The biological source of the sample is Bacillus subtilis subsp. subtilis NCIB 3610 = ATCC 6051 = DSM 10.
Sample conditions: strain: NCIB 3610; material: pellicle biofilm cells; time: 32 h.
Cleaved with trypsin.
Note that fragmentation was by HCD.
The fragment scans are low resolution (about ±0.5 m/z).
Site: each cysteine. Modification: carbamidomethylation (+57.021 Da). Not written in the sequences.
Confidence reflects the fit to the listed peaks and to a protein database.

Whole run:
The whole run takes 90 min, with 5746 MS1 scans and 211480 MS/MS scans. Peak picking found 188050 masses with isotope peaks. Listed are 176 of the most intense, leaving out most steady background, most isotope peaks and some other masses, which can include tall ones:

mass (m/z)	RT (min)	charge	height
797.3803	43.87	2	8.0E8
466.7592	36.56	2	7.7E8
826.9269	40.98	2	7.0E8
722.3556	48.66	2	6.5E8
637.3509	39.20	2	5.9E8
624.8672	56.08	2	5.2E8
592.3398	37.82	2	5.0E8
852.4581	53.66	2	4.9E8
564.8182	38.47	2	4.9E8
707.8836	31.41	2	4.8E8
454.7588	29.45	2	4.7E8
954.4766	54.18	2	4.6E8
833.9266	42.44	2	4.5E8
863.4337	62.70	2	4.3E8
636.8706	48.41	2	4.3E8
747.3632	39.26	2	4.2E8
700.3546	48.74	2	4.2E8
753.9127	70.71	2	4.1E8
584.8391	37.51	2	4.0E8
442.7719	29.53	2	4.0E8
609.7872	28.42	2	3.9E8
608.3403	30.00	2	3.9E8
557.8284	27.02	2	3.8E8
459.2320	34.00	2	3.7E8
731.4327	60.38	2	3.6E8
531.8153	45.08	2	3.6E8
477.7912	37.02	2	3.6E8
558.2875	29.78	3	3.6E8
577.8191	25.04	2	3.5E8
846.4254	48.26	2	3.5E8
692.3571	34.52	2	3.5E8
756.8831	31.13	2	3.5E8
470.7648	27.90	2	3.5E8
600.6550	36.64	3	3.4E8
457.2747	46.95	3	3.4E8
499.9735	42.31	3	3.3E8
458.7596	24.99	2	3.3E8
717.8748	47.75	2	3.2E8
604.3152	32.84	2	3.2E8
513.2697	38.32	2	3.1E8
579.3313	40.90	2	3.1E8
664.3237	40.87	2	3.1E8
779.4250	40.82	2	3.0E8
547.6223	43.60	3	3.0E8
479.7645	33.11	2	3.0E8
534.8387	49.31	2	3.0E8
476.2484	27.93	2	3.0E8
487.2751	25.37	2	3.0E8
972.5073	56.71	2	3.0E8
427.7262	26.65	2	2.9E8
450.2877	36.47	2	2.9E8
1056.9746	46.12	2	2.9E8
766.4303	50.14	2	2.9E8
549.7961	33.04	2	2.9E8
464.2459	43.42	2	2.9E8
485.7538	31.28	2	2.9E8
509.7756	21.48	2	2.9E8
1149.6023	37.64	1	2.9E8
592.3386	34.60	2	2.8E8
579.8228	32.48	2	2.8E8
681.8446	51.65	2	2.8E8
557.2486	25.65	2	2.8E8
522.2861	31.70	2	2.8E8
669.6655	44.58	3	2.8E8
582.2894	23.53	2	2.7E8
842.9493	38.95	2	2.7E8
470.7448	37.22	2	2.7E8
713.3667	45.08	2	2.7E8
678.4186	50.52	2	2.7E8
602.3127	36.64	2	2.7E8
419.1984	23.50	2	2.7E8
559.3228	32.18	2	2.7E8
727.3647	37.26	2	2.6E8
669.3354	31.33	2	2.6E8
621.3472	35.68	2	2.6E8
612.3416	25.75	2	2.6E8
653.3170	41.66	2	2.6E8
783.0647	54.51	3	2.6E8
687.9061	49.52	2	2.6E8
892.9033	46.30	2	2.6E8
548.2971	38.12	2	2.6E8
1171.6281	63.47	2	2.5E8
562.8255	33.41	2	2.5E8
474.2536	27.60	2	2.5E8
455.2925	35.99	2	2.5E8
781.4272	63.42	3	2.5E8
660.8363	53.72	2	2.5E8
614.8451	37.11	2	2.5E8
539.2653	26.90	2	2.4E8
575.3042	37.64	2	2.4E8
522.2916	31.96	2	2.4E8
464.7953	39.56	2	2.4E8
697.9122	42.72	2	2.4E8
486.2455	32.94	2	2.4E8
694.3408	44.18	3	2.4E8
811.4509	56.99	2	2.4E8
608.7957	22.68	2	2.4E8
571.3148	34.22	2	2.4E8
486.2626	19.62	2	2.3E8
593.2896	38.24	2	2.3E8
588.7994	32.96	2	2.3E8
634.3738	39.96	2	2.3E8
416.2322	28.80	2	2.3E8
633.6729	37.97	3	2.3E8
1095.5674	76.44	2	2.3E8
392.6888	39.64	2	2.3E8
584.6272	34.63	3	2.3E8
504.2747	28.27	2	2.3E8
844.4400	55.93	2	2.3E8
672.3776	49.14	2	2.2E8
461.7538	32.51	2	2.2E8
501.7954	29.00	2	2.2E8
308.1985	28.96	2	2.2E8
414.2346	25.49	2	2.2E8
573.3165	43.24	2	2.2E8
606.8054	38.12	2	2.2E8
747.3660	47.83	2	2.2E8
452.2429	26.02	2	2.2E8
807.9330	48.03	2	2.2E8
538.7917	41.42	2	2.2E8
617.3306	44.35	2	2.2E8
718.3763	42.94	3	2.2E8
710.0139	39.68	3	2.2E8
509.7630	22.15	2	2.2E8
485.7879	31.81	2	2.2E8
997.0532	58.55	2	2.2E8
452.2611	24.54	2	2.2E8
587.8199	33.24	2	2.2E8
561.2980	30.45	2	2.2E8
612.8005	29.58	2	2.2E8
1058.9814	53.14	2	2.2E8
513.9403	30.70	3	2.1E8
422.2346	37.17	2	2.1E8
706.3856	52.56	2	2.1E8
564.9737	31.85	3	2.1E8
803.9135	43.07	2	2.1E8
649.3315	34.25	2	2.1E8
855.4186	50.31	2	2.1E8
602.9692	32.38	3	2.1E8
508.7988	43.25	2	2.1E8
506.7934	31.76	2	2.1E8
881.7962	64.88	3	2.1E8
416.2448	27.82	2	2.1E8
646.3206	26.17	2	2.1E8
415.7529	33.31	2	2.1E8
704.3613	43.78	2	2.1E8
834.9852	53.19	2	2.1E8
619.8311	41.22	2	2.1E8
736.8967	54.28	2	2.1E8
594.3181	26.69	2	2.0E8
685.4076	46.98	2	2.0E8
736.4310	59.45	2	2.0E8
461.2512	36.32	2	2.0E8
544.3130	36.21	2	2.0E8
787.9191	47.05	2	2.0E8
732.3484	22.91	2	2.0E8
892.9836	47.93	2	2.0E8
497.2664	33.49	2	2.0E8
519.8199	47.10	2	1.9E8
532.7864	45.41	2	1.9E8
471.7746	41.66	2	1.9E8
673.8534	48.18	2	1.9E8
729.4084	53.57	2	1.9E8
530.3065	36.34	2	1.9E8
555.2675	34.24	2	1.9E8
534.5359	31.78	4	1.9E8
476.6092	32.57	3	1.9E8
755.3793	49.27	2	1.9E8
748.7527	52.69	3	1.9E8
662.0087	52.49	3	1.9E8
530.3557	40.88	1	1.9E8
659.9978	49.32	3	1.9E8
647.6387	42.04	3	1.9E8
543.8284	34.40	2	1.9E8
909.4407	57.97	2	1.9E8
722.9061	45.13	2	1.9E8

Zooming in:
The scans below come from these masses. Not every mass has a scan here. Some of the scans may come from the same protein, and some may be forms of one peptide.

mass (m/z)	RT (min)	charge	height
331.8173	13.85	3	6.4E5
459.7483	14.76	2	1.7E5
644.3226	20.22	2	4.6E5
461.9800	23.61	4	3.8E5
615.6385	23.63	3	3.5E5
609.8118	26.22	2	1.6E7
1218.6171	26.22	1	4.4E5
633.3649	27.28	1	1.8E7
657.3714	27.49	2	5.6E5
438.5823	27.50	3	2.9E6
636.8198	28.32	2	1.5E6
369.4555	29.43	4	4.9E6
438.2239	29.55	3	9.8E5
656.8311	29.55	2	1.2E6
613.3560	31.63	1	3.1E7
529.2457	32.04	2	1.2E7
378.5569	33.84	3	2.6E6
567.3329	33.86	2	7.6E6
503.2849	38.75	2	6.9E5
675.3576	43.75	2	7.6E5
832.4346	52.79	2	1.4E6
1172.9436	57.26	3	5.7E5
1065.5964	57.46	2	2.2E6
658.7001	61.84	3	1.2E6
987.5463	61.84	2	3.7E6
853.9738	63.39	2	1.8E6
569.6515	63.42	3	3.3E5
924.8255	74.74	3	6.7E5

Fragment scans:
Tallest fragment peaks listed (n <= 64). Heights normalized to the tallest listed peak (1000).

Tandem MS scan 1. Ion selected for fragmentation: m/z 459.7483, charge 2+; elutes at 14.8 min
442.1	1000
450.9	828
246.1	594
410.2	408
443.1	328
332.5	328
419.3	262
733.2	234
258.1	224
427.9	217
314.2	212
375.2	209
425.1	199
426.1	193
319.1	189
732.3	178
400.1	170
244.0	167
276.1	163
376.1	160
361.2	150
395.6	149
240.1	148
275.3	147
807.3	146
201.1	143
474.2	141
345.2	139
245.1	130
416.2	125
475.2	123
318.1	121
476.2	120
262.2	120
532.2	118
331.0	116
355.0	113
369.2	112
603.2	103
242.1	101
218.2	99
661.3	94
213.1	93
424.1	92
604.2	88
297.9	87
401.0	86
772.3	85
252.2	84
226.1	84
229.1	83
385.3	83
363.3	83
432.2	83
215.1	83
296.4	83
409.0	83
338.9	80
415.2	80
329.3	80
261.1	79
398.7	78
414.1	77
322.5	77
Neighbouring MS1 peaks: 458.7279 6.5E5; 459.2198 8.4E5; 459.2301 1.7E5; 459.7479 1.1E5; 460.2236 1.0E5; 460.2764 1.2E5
Candidate: EGAELSGKK (99%)
Source protein: Germination protease (gpr, P22322)
Annotation: 275.3 = y2 | 332.5 = y3 | 419.3 = y4 | 661.3 = y6 | 258.1 = b3 | 314.2 = y3-H2O | 240.1 = b3-H2O | 369.2 = b4-H2O | 450.9 = parent-H2O^2+

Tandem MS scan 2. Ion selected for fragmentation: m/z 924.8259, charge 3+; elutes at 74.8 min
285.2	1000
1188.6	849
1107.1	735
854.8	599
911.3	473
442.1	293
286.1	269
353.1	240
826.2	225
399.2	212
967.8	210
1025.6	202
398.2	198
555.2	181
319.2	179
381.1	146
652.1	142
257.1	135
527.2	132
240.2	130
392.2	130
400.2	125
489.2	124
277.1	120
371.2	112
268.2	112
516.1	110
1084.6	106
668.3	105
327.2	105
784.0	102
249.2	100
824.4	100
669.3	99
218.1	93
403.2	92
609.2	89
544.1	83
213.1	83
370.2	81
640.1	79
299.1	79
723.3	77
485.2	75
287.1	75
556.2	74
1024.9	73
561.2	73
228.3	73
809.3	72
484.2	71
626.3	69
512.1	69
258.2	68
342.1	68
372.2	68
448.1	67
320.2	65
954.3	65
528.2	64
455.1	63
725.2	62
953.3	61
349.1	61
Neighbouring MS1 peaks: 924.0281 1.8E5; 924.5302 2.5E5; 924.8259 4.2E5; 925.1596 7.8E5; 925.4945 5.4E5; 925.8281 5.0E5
Candidate: ANVLYYDIIGPLIDKMETAYGLTAK (99%)
Source protein: Putative pyruvate, phosphate dikinase regulatory protein (yqfL, P54470)
Annotation: 218.1 = y2 | 319.2 = y3 | 489.2 = y5 | 824.4 = y8 | 953.3 = y9 | 1084.6 = y10 | 826.2 = y15^2+ | 854.8 = y16^2+ | 911.3 = y17^2+ | 967.8 = y18^2+ | 1024.9 = y19^2+ | 285.2 = b3 | 398.2 = b4 | 561.2 = b5 | 1025.6 = b18^2+ | 381.1 = b4-NH3 | 257.1 = a3 | 370.2 = a4

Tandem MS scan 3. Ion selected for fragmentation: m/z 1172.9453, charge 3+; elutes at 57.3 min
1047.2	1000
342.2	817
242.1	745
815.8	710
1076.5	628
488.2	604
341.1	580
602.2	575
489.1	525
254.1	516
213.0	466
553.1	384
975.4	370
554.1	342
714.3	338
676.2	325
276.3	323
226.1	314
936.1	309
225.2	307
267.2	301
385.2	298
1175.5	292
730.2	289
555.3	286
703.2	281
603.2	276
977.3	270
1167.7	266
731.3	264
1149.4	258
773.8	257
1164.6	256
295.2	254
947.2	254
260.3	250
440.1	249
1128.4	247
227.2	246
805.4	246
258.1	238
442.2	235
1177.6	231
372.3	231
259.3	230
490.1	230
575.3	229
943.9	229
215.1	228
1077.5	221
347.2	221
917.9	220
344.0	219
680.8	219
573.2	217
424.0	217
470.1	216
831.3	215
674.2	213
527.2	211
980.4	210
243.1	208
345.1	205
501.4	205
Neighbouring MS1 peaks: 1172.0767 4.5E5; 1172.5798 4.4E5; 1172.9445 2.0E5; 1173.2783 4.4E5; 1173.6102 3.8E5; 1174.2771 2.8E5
Candidate: LQPENVQEGYRPVSAFAPGVMGITGIETSDIIK (90%)
Source protein: Germination protease (gpr, P22322)
Annotation: 488.2 = y4 | 575.3 = y5 | 676.2 = y6 | 805.4 = y7 | 975.4 = y9 | 1076.5 = y10 | 815.8 = y16^2+ | 242.1 = b2 | 943.9 = b17^2+ | 1164.6 = b22^2+ | 977.3 = b9-H2O | 1077.5 = y10 13C

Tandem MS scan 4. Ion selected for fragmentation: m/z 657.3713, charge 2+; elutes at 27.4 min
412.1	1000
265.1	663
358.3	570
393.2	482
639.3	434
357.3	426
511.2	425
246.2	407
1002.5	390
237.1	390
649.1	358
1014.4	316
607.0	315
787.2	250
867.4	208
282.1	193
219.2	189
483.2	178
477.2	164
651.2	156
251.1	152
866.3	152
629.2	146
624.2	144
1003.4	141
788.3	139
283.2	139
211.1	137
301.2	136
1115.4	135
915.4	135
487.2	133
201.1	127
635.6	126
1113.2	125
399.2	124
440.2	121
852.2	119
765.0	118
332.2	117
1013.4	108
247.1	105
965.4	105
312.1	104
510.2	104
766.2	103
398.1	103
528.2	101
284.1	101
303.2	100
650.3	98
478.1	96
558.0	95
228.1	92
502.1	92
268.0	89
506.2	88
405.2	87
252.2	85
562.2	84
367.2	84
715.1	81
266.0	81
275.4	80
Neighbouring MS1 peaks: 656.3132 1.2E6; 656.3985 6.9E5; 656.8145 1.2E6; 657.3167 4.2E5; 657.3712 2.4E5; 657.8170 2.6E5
Candidate: TPLSQYLAHKR (99%)
Source protein: Putative pyruvate, phosphate dikinase regulatory protein (yqfL, P54470)
Annotation: 303.2 = y2 | 440.2 = y3 | 511.2 = y4 | 624.2 = y5 | 787.2 = y6 | 915.4 = y7 | 1002.5 = y8 | 1115.4 = y9 | 607.0 = y10^2+ | 312.1 = b3 | 399.2 = b4 | 510.2 = b5-NH3 | 649.1 = parent-NH3^2+ | 788.3 = y6 13C | 1003.4 = y8 13C

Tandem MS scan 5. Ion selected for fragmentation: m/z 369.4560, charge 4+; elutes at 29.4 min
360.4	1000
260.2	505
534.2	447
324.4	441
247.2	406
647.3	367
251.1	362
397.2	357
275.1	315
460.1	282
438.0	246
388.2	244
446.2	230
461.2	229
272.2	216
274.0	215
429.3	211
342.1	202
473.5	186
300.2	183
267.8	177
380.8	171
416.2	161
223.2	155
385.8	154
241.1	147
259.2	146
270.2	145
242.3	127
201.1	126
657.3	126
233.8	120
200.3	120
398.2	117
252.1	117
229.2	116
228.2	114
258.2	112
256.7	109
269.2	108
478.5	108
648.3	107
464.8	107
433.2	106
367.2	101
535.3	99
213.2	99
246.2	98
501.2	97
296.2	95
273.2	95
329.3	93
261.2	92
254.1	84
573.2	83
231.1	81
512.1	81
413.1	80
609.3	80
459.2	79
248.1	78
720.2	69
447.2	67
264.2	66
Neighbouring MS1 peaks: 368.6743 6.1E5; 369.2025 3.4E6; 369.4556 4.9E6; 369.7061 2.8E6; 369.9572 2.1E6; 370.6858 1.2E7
Candidate: AVEETANIIHHLK (99%)
Source protein: Putative pyruvate, phosphate dikinase regulatory protein (yqfL, P54470)
Annotation: 260.2 = y2 | 397.2 = y3 | 534.2 = y4 | 647.3 = y5 | 324.4 = y5^2+ | 380.8 = y6^2+ | 438.0 = y7^2+ | 473.5 = y8^2+ | 300.2 = b3 | 272.2 = a3 | 398.2 = y3 13C | 535.3 = y4 13C | 648.3 = y5 13C

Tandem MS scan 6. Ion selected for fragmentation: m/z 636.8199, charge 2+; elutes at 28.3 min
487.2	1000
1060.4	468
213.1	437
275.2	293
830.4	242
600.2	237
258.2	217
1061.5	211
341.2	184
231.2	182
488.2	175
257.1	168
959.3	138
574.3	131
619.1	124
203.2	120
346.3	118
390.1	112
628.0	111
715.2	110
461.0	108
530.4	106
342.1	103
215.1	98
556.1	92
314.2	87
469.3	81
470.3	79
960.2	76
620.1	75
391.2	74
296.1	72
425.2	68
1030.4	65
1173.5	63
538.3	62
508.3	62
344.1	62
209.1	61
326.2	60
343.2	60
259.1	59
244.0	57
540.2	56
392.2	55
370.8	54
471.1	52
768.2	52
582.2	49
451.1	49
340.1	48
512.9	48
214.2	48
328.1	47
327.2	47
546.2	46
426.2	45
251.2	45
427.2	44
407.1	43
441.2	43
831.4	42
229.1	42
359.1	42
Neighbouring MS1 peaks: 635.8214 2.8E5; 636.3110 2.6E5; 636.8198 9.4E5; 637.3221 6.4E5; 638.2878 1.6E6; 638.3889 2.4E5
Candidate: VLTEDDLPDQK (99%)
Source protein: Germination protease (gpr, P22322)
Annotation: 275.2 = y2 | 390.1 = y3 | 487.2 = y4 | 600.2 = y5 | 715.2 = y6 | 830.4 = y7 | 959.3 = y8 | 1060.4 = y9 | 1173.5 = y10 | 213.1 = b2 | 314.2 = b3 | 257.1 = y2-H2O | 258.2 = y2-NH3 | 469.3 = y4-H2O | 582.2 = y5-H2O | 296.1 = b3-H2O | 425.2 = b4-H2O | 540.2 = b5-H2O | 768.2 = b7-H2O | 628.0 = parent-H2O^2+ | 488.2 = y4 13C | 831.4 = y7 13C | 960.2 = y8 13C | 1061.5 = y9 13C

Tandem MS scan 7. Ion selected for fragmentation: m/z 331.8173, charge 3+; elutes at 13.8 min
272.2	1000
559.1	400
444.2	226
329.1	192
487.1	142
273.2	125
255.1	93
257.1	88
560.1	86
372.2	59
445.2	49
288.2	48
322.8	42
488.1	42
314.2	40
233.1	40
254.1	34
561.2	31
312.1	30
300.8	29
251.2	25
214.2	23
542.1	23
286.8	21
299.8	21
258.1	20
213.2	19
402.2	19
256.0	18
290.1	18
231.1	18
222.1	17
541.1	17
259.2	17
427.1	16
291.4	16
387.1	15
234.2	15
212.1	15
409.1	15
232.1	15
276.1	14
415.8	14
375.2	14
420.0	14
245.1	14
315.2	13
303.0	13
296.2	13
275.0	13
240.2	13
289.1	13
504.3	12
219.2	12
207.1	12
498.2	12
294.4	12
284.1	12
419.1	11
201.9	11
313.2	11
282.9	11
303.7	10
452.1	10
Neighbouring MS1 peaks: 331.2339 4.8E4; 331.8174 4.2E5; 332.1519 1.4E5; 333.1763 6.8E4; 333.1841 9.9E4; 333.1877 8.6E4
Candidate: YDDGRDPR (75%)
Source protein: Putative pyruvate, phosphate dikinase regulatory protein (yqfL, P54470), if the peptide is right
Annotation: 272.2 = y2 | 300.8 = y5^2+ | 255.1 = y2-NH3 | 251.2 = a2

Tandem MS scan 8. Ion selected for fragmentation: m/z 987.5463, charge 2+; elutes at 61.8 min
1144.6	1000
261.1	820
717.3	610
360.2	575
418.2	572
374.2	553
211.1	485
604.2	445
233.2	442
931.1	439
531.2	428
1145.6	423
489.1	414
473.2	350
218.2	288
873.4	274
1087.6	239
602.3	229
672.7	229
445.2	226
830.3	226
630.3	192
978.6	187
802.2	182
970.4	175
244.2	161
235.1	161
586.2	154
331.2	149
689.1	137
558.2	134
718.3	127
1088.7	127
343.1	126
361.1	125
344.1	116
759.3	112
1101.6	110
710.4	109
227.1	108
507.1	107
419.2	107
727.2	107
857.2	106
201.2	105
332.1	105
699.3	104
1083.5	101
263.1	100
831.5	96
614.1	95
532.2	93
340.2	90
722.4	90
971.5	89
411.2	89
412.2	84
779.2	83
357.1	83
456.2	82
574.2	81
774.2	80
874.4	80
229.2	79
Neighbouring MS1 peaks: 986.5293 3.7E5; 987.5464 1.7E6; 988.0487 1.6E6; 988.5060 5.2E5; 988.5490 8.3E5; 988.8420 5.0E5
Candidate: IPYVEDIGTINEVISLAK (99%)
Source protein: Putative pyruvate, phosphate dikinase regulatory protein (yqfL, P54470)
Annotation: 218.2 = y2 | 331.2 = y3 | 418.2 = y4 | 531.2 = y5 | 630.3 = y6 | 759.3 = y7 | 873.4 = y8 | 1087.6 = y10 | 1144.6 = y11 | 931.1 = y17^2+ | 211.1 = b2 | 374.2 = b3 | 473.2 = b4 | 602.3 = b5 | 717.3 = b6 | 830.3 = b7 | 1101.6 = b10 | 699.3 = b6-H2O | 970.4 = b9-H2O | 1083.5 = b10-H2O | 445.2 = a4 | 574.2 = a5 | 978.6 = parent-H2O^2+ | 419.2 = y4 13C | 532.2 = y5 13C | 718.3 = b6 13C | 831.5 = b7 13C | 874.4 = y8 13C | 971.5 = b9-H2O 13C | 1088.7 = y10 13C | 1145.6 = y11 13C

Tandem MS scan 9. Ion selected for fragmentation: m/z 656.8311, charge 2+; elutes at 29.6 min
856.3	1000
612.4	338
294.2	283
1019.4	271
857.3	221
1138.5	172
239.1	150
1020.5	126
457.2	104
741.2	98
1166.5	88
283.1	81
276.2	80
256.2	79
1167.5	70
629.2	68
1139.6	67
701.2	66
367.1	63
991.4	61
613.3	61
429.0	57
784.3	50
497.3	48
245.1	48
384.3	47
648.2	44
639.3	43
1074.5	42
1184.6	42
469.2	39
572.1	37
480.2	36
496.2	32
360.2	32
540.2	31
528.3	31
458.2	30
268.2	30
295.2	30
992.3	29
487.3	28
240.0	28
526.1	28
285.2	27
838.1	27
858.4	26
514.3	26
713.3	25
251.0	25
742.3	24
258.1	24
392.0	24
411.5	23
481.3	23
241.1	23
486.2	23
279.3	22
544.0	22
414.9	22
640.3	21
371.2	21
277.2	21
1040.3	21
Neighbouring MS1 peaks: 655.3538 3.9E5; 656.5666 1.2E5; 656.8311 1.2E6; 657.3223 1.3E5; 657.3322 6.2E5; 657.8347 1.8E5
Candidate: VRQLDEDYFK (99%)
Source protein: Putative pyruvate, phosphate dikinase regulatory protein (yqfL, P54470)
Annotation: 294.2 = y2 | 457.2 = y3 | 701.2 = y5 | 256.2 = b2 | 384.3 = b3 | 497.3 = b4 | 612.4 = b5 | 741.2 = b6 | 856.3 = b7 | 1019.4 = b8 | 1166.5 = b9 | 276.2 = y2-H2O | 239.1 = b2-NH3 | 367.1 = b3-NH3 | 480.2 = b4-NH3 | 1138.5 = a9 | 458.2 = y3 13C | 613.3 = b5 13C | 742.3 = b6 13C | 857.3 = b7 13C | 1020.5 = b8 13C | 1167.5 = b9 13C

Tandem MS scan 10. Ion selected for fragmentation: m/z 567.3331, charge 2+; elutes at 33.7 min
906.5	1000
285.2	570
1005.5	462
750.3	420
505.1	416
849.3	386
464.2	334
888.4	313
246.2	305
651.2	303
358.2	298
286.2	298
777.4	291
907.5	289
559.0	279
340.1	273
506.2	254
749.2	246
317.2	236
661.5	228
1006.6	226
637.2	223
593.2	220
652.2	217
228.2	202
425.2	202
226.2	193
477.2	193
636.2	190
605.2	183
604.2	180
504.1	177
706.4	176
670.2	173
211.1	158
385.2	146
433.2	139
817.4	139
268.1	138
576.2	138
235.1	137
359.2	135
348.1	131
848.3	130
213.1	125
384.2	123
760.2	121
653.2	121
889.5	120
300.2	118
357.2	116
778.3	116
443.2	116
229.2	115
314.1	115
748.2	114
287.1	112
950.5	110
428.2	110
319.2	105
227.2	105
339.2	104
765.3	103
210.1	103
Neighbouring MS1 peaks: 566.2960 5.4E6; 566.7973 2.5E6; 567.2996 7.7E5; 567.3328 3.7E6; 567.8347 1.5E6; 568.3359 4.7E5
Candidate: KVEAIEFAVK (99%)
Source protein: Putative pyruvate, phosphate dikinase regulatory protein (yqfL, P54470)
Annotation: 246.2 = y2 | 317.2 = y3 | 464.2 = y4 | 593.2 = y5 | 706.4 = y6 | 777.4 = y7 | 906.5 = y8 | 1005.5 = y9 | 228.2 = b2 | 357.2 = b3 | 428.2 = b4 | 817.4 = b7 | 888.4 = b8 | 210.1 = b2-H2O | 211.1 = b2-NH3 | 339.2 = b3-H2O | 340.1 = b3-NH3 | 778.3 = y7 13C | 907.5 = y8 13C | 1006.6 = y9 13C

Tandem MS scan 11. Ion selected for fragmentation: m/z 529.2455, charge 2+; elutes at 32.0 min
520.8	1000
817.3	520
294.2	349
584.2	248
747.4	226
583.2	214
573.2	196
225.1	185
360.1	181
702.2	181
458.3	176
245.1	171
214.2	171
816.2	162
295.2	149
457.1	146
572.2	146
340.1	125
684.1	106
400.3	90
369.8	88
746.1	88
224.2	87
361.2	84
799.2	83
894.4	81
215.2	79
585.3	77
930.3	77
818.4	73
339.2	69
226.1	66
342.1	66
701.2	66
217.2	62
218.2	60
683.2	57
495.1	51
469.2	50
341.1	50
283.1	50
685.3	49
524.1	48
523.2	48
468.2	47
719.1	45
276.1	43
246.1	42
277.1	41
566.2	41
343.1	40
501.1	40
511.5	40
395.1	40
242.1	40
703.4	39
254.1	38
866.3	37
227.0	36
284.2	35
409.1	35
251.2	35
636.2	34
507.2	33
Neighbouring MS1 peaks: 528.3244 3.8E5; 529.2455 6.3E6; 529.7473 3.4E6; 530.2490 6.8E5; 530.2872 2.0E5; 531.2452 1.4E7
Against scan 9, the neutral mass is about 255.17 Da lighter. The peaks in common include that scan's y2, y3 and y5. Shifted by that mass: scan 9's b4 to 242.1 (b2 here).
Candidate: QLDEDYFK (95%)
Source protein: Putative pyruvate, phosphate dikinase regulatory protein (yqfL, P54470)
Annotation: 294.2 = y2 | 457.1 = y3 | 572.2 = y4 | 701.2 = y5 | 816.2 = y6 | 242.1 = b2 | 276.1 = y2-H2O | 683.2 = y5-H2O | 684.1 = y5-NH3 | 799.2 = y6-NH3 | 224.2 = b2-H2O | 225.1 = b2-NH3 | 339.2 = b3-H2O | 340.1 = b3-NH3 | 468.2 = b4-H2O | 469.2 = b4-NH3 | 583.2 = b5-H2O | 584.2 = b5-NH3 | 746.1 = b6-H2O | 894.4 = b7-NH3 | 214.2 = a2 | 573.2 = a5 | 585.3 = b5-NH3 13C | 685.3 = y5-NH3 13C

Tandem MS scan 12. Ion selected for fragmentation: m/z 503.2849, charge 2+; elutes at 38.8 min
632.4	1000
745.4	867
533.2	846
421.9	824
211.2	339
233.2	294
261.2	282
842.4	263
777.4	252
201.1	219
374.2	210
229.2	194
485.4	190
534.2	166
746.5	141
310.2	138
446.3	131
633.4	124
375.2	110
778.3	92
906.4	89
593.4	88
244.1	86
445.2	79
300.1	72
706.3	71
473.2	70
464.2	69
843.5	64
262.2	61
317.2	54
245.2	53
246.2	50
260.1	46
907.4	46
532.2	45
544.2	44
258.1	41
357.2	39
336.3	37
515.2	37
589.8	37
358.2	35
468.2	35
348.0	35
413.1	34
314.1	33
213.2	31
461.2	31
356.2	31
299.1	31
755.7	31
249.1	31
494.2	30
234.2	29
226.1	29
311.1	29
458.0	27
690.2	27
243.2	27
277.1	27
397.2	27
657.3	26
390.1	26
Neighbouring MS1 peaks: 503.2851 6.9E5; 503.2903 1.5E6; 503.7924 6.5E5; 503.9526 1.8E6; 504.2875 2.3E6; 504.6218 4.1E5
Against scan 10, the neutral mass is about 128.10 Da lighter. The peaks in common include scan 10's y3, y4, y5, y6, y7 and y8. Shifted by that mass: scan 10's b3 to 229.2 (b2 here).
Candidate: VEAIEFAVK (90%)
Source protein: Putative pyruvate, phosphate dikinase regulatory protein (yqfL, P54470)
Annotation: 317.2 = y3 | 464.2 = y4 | 593.4 = y5 | 706.3 = y6 | 777.4 = y7 | 906.4 = y8 | 229.2 = b2 | 413.1 = b4 | 446.3 = y4-H2O | 211.2 = b2-H2O | 201.1 = a2 | 778.3 = y7 13C | 907.4 = y8 13C

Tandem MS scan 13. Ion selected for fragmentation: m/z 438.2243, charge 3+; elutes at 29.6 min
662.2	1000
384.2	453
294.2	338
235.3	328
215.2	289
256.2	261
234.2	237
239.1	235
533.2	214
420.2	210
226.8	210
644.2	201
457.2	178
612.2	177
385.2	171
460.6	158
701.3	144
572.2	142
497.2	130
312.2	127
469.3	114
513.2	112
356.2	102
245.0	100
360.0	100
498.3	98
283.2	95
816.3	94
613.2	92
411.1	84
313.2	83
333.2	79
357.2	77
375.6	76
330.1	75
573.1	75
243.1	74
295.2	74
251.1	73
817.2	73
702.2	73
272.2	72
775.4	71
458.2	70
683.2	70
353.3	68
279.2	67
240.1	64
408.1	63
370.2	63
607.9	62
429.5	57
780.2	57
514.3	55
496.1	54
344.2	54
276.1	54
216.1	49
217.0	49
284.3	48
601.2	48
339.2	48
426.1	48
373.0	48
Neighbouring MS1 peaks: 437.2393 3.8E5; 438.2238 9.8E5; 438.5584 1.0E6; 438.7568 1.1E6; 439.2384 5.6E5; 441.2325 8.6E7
Same neutral mass as scan 9, in a different charge state and at about the same time. Recurring here: that scan's b2, b3, b4, b5, y2, y3 and y5.
Candidate: VRQLDEDYFK (99%)
Source protein: Putative pyruvate, phosphate dikinase regulatory protein (yqfL, P54470)
Annotation: 294.2 = y2 | 457.2 = y3 | 572.2 = y4 | 701.3 = y5 | 816.3 = y6 | 256.2 = b2 | 384.2 = b3 | 497.2 = b4 | 612.2 = b5 | 276.1 = y2-H2O | 683.2 = y5-H2O | 239.1 = b2-NH3 | 356.2 = a3 | 469.3 = a4 | 458.2 = y3 13C | 613.2 = b5 13C | 702.2 = y5 13C

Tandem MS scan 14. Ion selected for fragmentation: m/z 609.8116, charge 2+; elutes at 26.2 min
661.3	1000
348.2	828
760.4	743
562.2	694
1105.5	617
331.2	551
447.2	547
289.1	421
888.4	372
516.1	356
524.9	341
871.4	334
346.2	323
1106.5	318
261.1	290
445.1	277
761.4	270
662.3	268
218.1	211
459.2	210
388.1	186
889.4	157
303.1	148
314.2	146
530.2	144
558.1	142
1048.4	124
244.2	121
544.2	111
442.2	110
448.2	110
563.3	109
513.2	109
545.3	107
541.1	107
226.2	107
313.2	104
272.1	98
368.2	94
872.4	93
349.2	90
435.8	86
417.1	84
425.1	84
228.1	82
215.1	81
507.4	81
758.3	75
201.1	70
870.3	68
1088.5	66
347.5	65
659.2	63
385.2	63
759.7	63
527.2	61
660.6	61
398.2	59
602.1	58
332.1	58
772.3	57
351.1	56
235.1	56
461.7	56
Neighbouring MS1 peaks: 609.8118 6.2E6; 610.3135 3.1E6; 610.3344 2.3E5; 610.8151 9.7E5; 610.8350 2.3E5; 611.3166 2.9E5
Candidate: IGCQVVDVSNK (99%)
Source protein: Putative pyruvate, phosphate dikinase regulatory protein (yqfL, P54470)
Annotation: 261.1 = y2 | 348.2 = y3 | 447.2 = y4 | 562.2 = y5 | 661.3 = y6 | 760.4 = y7 | 888.4 = y8 | 1048.4 = y9 | 524.9 = y9^2+ | 1105.5 = y10 | 459.2 = b4 | 558.1 = b5 | 772.3 = b7 | 871.4 = b8 | 244.2 = y2-NH3 | 435.8 = y8-H2O^2+ | 1088.5 = y10-NH3 | 313.2 = b3-H2O | 442.2 = b4-NH3 | 541.1 = b5-NH3 | 303.1 = a3 | 331.2 = b3 or y6^2+ | 544.2 = y10-H2O^2+ or y5-H2O | 448.2 = y4 13C | 563.3 = y5 13C | 662.3 = y6 13C | 761.4 = y7 13C | 872.4 = b8 13C | 889.4 = y8 13C | 1106.5 = y10 13C

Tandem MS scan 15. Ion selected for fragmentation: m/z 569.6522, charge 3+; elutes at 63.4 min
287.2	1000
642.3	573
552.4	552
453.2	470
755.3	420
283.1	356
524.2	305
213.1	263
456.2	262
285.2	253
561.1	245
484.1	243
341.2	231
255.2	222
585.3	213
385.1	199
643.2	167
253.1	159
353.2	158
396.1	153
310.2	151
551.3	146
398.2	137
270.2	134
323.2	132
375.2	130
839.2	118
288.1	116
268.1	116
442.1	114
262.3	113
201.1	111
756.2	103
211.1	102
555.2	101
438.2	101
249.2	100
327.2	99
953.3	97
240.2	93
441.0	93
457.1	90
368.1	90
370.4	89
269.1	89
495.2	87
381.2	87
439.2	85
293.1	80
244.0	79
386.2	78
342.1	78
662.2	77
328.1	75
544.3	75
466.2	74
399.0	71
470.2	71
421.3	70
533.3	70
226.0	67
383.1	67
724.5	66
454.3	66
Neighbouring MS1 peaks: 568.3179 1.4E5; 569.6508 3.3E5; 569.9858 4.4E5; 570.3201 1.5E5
Relative to scan 2, the neutral mass is about 1065.52 Da lighter. Recurring here: that scan's b3 and b4. Moved by the same mass, divided by the ion's charge: scan 2's y15^2+ to 293.1 (y5^2+ here).
Candidate: ANVLYYDIIGPLIDK (99%)
Source protein: Putative pyruvate, phosphate dikinase regulatory protein (yqfL, P54470)
Annotation: 375.2 = y3 | 585.3 = y5 | 293.1 = y5^2+ | 642.3 = y6 | 755.3 = y7 | 285.2 = b3 | 398.2 = b4 | 724.5 = b6 | 839.2 = b7 | 244.0 = y2-H2O | 470.2 = y4-H2O | 268.1 = b3-NH3 | 381.2 = b4-NH3 | 544.3 = b5-NH3 | 524.2 = b9-H2O^2+ | 643.2 = y6 13C | 756.2 = y7 13C

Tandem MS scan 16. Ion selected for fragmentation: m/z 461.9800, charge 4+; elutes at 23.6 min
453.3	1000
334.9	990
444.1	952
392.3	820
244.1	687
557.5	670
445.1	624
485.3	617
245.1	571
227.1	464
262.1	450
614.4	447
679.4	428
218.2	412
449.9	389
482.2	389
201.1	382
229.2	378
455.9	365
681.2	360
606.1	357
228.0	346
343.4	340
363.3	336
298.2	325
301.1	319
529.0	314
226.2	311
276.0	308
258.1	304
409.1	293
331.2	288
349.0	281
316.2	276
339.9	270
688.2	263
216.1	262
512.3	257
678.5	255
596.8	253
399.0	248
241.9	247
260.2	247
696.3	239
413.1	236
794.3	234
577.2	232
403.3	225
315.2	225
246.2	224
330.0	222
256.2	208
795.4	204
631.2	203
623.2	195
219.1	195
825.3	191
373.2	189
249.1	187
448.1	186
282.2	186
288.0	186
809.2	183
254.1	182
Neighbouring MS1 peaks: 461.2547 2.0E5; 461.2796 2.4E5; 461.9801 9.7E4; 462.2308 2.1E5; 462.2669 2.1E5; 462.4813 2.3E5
Candidate: AALSQFNGSADDTHVRR (99%)
Source protein: Putative pyruvate, phosphate dikinase regulatory protein (yqfL, P54470)
Annotation: 331.2 = y2 | 485.3 = y8^2+ | 529.0 = y9^2+ | 557.5 = y10^2+ | 614.4 = y11^2+ | 688.2 = y12^2+ | 256.2 = b3 | 343.4 = b4

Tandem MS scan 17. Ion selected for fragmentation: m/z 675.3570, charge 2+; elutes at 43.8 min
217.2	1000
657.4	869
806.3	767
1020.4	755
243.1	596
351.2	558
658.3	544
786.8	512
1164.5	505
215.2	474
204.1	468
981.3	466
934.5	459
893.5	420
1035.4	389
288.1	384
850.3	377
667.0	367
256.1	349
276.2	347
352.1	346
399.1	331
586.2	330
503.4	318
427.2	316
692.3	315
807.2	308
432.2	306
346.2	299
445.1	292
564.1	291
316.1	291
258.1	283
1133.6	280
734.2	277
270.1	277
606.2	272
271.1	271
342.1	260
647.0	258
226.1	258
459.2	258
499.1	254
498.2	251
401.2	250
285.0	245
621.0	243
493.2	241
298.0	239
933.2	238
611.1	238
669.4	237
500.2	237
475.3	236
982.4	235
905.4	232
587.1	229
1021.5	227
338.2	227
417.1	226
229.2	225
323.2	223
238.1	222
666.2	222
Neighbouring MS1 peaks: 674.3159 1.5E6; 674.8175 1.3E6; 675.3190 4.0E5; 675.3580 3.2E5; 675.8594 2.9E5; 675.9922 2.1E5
Candidate: SELDVNQYLIR (99%)
Source protein: Germination protease (gpr, P22322)
Annotation: 288.1 = y2 | 401.2 = y3 | 564.1 = y4 | 692.3 = y5 | 806.3 = y6 | 905.4 = y7 | 1020.4 = y8 | 1133.6 = y9 | 217.2 = b2 | 445.1 = b4 | 270.1 = y2-H2O | 427.2 = b4-H2O | 417.1 = a4 | 666.2 = parent-H2O^2+ | 807.2 = y6 13C | 1021.5 = y8 13C

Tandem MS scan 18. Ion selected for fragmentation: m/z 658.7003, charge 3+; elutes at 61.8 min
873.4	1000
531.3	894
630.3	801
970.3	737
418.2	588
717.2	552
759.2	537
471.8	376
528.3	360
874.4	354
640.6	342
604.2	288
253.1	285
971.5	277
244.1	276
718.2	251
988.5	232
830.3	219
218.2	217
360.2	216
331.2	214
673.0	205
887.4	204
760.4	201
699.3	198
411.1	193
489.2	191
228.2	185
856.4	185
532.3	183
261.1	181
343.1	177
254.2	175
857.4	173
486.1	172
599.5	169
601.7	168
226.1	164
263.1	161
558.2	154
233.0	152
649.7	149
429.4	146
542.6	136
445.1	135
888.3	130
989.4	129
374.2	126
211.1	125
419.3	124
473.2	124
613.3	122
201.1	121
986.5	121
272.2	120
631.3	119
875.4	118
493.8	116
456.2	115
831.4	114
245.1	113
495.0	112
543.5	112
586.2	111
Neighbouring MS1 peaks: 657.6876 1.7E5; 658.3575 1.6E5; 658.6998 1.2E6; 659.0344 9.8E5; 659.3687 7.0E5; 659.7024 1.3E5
The same neutral mass as scan 8, at another charge and at about the same time. Shared peaks include that scan's b6, b7, y2, y3, y4, y5, y6 and y8.
Candidate: IPYVEDIGTINEVISLAK (99%)
Source protein: Putative pyruvate, phosphate dikinase regulatory protein (yqfL, P54470)
Annotation: 218.2 = y2 | 331.2 = y3 | 418.2 = y4 | 531.3 = y5 | 630.3 = y6 | 873.4 = y8 | 986.5 = y9 | 493.8 = y9^2+ | 211.1 = b2 | 374.2 = b3 | 473.2 = b4 | 717.2 = b6 | 830.3 = b7 | 887.4 = b8 | 988.5 = b9 | 673.0 = b12^2+ | 201.1 = y2-NH3 | 613.3 = y6-NH3 | 419.3 = y4 13C | 532.3 = y5 13C | 631.3 = y6 13C | 718.2 = b6 13C | 831.4 = b7 13C | 874.4 = y8 13C | 888.3 = b8 13C | 989.4 = b9 13C

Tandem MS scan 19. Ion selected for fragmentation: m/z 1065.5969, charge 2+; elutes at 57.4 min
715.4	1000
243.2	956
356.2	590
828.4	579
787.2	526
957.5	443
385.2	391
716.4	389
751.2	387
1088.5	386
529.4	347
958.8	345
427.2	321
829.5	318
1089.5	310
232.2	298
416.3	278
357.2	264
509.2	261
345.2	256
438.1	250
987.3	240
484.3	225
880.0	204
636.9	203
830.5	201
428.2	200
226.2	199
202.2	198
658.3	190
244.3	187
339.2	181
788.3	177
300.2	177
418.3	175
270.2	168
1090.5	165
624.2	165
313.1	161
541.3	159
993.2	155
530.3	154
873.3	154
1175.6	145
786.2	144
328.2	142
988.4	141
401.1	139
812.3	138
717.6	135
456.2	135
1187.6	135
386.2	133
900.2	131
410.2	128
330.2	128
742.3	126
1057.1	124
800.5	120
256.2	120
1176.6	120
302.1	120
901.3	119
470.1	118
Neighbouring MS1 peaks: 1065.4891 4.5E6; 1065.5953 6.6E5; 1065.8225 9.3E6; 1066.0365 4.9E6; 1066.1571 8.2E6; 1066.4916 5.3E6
Candidate: RIPYVEDIGTINEVISLAK (65%); alternatively FDRVLQNIEALDLKVMKP with an M+1 precursor (10%)
Source protein: Putative pyruvate, phosphate dikinase regulatory protein (yqfL, P54470), if the peptide is right
Annotation (first sequence): 418.3 = y4 | 270.2 = b2 | 313.1 = y3-H2O | 339.2 = a3 | 751.2 = y14^2+ or b13^2+ | 873.3 = b7 or y8

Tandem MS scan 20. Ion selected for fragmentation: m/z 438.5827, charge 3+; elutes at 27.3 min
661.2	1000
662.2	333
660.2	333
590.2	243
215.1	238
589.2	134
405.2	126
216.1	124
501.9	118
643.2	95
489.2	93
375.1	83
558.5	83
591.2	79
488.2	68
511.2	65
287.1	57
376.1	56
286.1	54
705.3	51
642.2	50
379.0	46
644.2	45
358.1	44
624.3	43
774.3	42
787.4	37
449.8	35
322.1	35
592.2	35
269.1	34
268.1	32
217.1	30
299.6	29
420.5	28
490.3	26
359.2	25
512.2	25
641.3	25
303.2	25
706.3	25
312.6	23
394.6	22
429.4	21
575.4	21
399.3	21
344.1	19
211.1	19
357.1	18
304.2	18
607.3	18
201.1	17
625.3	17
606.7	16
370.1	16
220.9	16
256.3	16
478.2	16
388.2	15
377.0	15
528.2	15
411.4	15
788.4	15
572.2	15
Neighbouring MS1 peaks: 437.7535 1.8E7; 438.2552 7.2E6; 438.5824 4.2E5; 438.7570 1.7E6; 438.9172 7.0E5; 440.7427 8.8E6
The same neutral mass as scan 4, in a different charge state and at about the same time. Recurring here: scan 4's b4, y2, y4, y5 and y6.
Candidate: TPLSQYLAHKR (90%)
Source protein: Putative pyruvate, phosphate dikinase regulatory protein (yqfL, P54470)
Annotation: 303.2 = y2 | 511.2 = y4 | 624.3 = y5 | 787.4 = y6 | 501.9 = y8^2+ | 558.5 = y9^2+ | 405.2 = y10^3+ | 399.3 = b4 | 512.2 = y4 13C | 625.3 = y5 13C | 788.4 = y6 13C

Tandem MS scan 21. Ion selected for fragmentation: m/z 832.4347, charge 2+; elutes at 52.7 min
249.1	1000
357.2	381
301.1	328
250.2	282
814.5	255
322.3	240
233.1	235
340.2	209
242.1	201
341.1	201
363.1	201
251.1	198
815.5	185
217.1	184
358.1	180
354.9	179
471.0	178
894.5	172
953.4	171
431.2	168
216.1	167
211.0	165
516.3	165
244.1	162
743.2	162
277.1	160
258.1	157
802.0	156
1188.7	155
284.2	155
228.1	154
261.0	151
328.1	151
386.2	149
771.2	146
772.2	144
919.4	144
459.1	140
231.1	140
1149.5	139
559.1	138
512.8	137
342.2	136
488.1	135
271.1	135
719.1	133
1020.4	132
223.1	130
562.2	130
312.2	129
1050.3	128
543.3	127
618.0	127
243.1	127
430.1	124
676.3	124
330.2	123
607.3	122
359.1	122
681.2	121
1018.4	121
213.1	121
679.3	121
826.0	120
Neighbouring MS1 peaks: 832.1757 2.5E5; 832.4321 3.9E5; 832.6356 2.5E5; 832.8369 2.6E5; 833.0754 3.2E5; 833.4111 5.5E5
Candidate: QSFLGIVGTLQEDEK (35%)
Source protein: Germination protease (gpr, P22322), if the peptide is right
Annotation: 919.4 = y8 | 1018.4 = y9 | 1188.7 = y11 | 216.1 = b2 | 363.1 = b3 | 258.1 = y2-H2O | 459.1 = b4-NH3 | 516.3 = b5-NH3

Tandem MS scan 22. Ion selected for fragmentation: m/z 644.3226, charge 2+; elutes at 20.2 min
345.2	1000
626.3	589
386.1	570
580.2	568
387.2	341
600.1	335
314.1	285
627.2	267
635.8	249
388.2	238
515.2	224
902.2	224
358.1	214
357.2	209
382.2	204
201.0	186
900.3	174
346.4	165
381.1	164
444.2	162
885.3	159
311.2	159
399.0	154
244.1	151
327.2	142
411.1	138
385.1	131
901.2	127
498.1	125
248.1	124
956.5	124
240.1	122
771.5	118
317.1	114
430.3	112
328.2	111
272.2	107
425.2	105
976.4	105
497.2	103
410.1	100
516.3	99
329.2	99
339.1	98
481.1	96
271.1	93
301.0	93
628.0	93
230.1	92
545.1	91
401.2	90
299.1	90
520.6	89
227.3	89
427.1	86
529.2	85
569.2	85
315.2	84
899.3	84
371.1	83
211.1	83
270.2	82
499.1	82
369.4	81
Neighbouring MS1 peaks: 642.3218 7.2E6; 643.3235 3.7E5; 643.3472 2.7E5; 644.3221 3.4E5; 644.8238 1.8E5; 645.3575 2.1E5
Candidate: EAMANQQAVPTK (99%)
Source protein: Germination protease (gpr, P22322)
Annotation: 248.1 = y2 | 345.2 = y3 | 444.2 = y4 | 515.2 = y5 | 771.5 = y7 | 386.1 = y7^2+ | 885.3 = y8 | 956.5 = y9 | 580.2 = y11^2+ | 201.0 = b2 | 230.1 = y2-H2O | 497.2 = y5-H2O | 314.1 = b3-H2O | 385.1 = b4-H2O | 516.3 = y5 13C

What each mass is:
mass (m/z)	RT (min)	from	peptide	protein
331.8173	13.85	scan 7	YDDGRDPR (uncertain)	yqfL, if the peptide is right
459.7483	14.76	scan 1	EGAELSGKK	gpr
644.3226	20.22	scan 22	EAMANQQAVPTK	gpr
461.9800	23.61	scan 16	AALSQFNGSADDTHVRR	yqfL
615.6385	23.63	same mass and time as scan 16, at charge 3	AALSQFNGSADDTHVRR	yqfL
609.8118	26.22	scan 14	IGCQVVDVSNK	yqfL
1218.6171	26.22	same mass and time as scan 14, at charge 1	IGCQVVDVSNK	yqfL
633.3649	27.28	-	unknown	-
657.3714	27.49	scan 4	TPLSQYLAHKR	yqfL
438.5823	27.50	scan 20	TPLSQYLAHKR	yqfL
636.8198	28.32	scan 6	VLTEDDLPDQK	gpr
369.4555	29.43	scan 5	AVEETANIIHHLK	yqfL
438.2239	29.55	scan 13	VRQLDEDYFK	yqfL
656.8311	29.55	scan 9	VRQLDEDYFK	yqfL
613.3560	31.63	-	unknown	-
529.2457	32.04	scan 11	QLDEDYFK	yqfL
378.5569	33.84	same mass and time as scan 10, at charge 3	KVEAIEFAVK	yqfL
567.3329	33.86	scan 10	KVEAIEFAVK	yqfL
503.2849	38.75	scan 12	VEAIEFAVK	yqfL
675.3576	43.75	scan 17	SELDVNQYLIR	gpr
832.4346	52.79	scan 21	QSFLGIVGTLQEDEK (only a guess)	gpr, if the peptide is right
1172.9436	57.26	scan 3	LQPENVQEGYRPVSAFAPGVMGITGIETSDIIK	gpr
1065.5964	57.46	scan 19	RIPYVEDIGTINEVISLAK (uncertain)	yqfL, if the peptide is right
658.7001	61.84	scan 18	IPYVEDIGTINEVISLAK	yqfL
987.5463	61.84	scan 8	IPYVEDIGTINEVISLAK	yqfL
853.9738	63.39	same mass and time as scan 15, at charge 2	ANVLYYDIIGPLIDK	yqfL
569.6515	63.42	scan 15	ANVLYYDIIGPLIDK	yqfL
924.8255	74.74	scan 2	ANVLYYDIIGPLIDKMETAYGLTAK	yqfL

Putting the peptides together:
- Scans 1, 3, 6, 17 and 22: 5 peptides of Germination protease (gpr, P22322). These scans cover residues 4-14, 23-34, 59-67, 145-177 and 286-296 of its 368 residues. Scan 21 may belong here too.
- Scans 2, 4, 5, 8, 9, 10, 11, 12, 13, 14, 15, 16, 18 and 20: 11 peptides of Putative pyruvate, phosphate dikinase regulatory protein (yqfL, P54470). These scans cover residues 23-57, 83-107, 113-132, 158-168 and 243-266 of its 270 residues. Scans 7 and 19 may belong here too.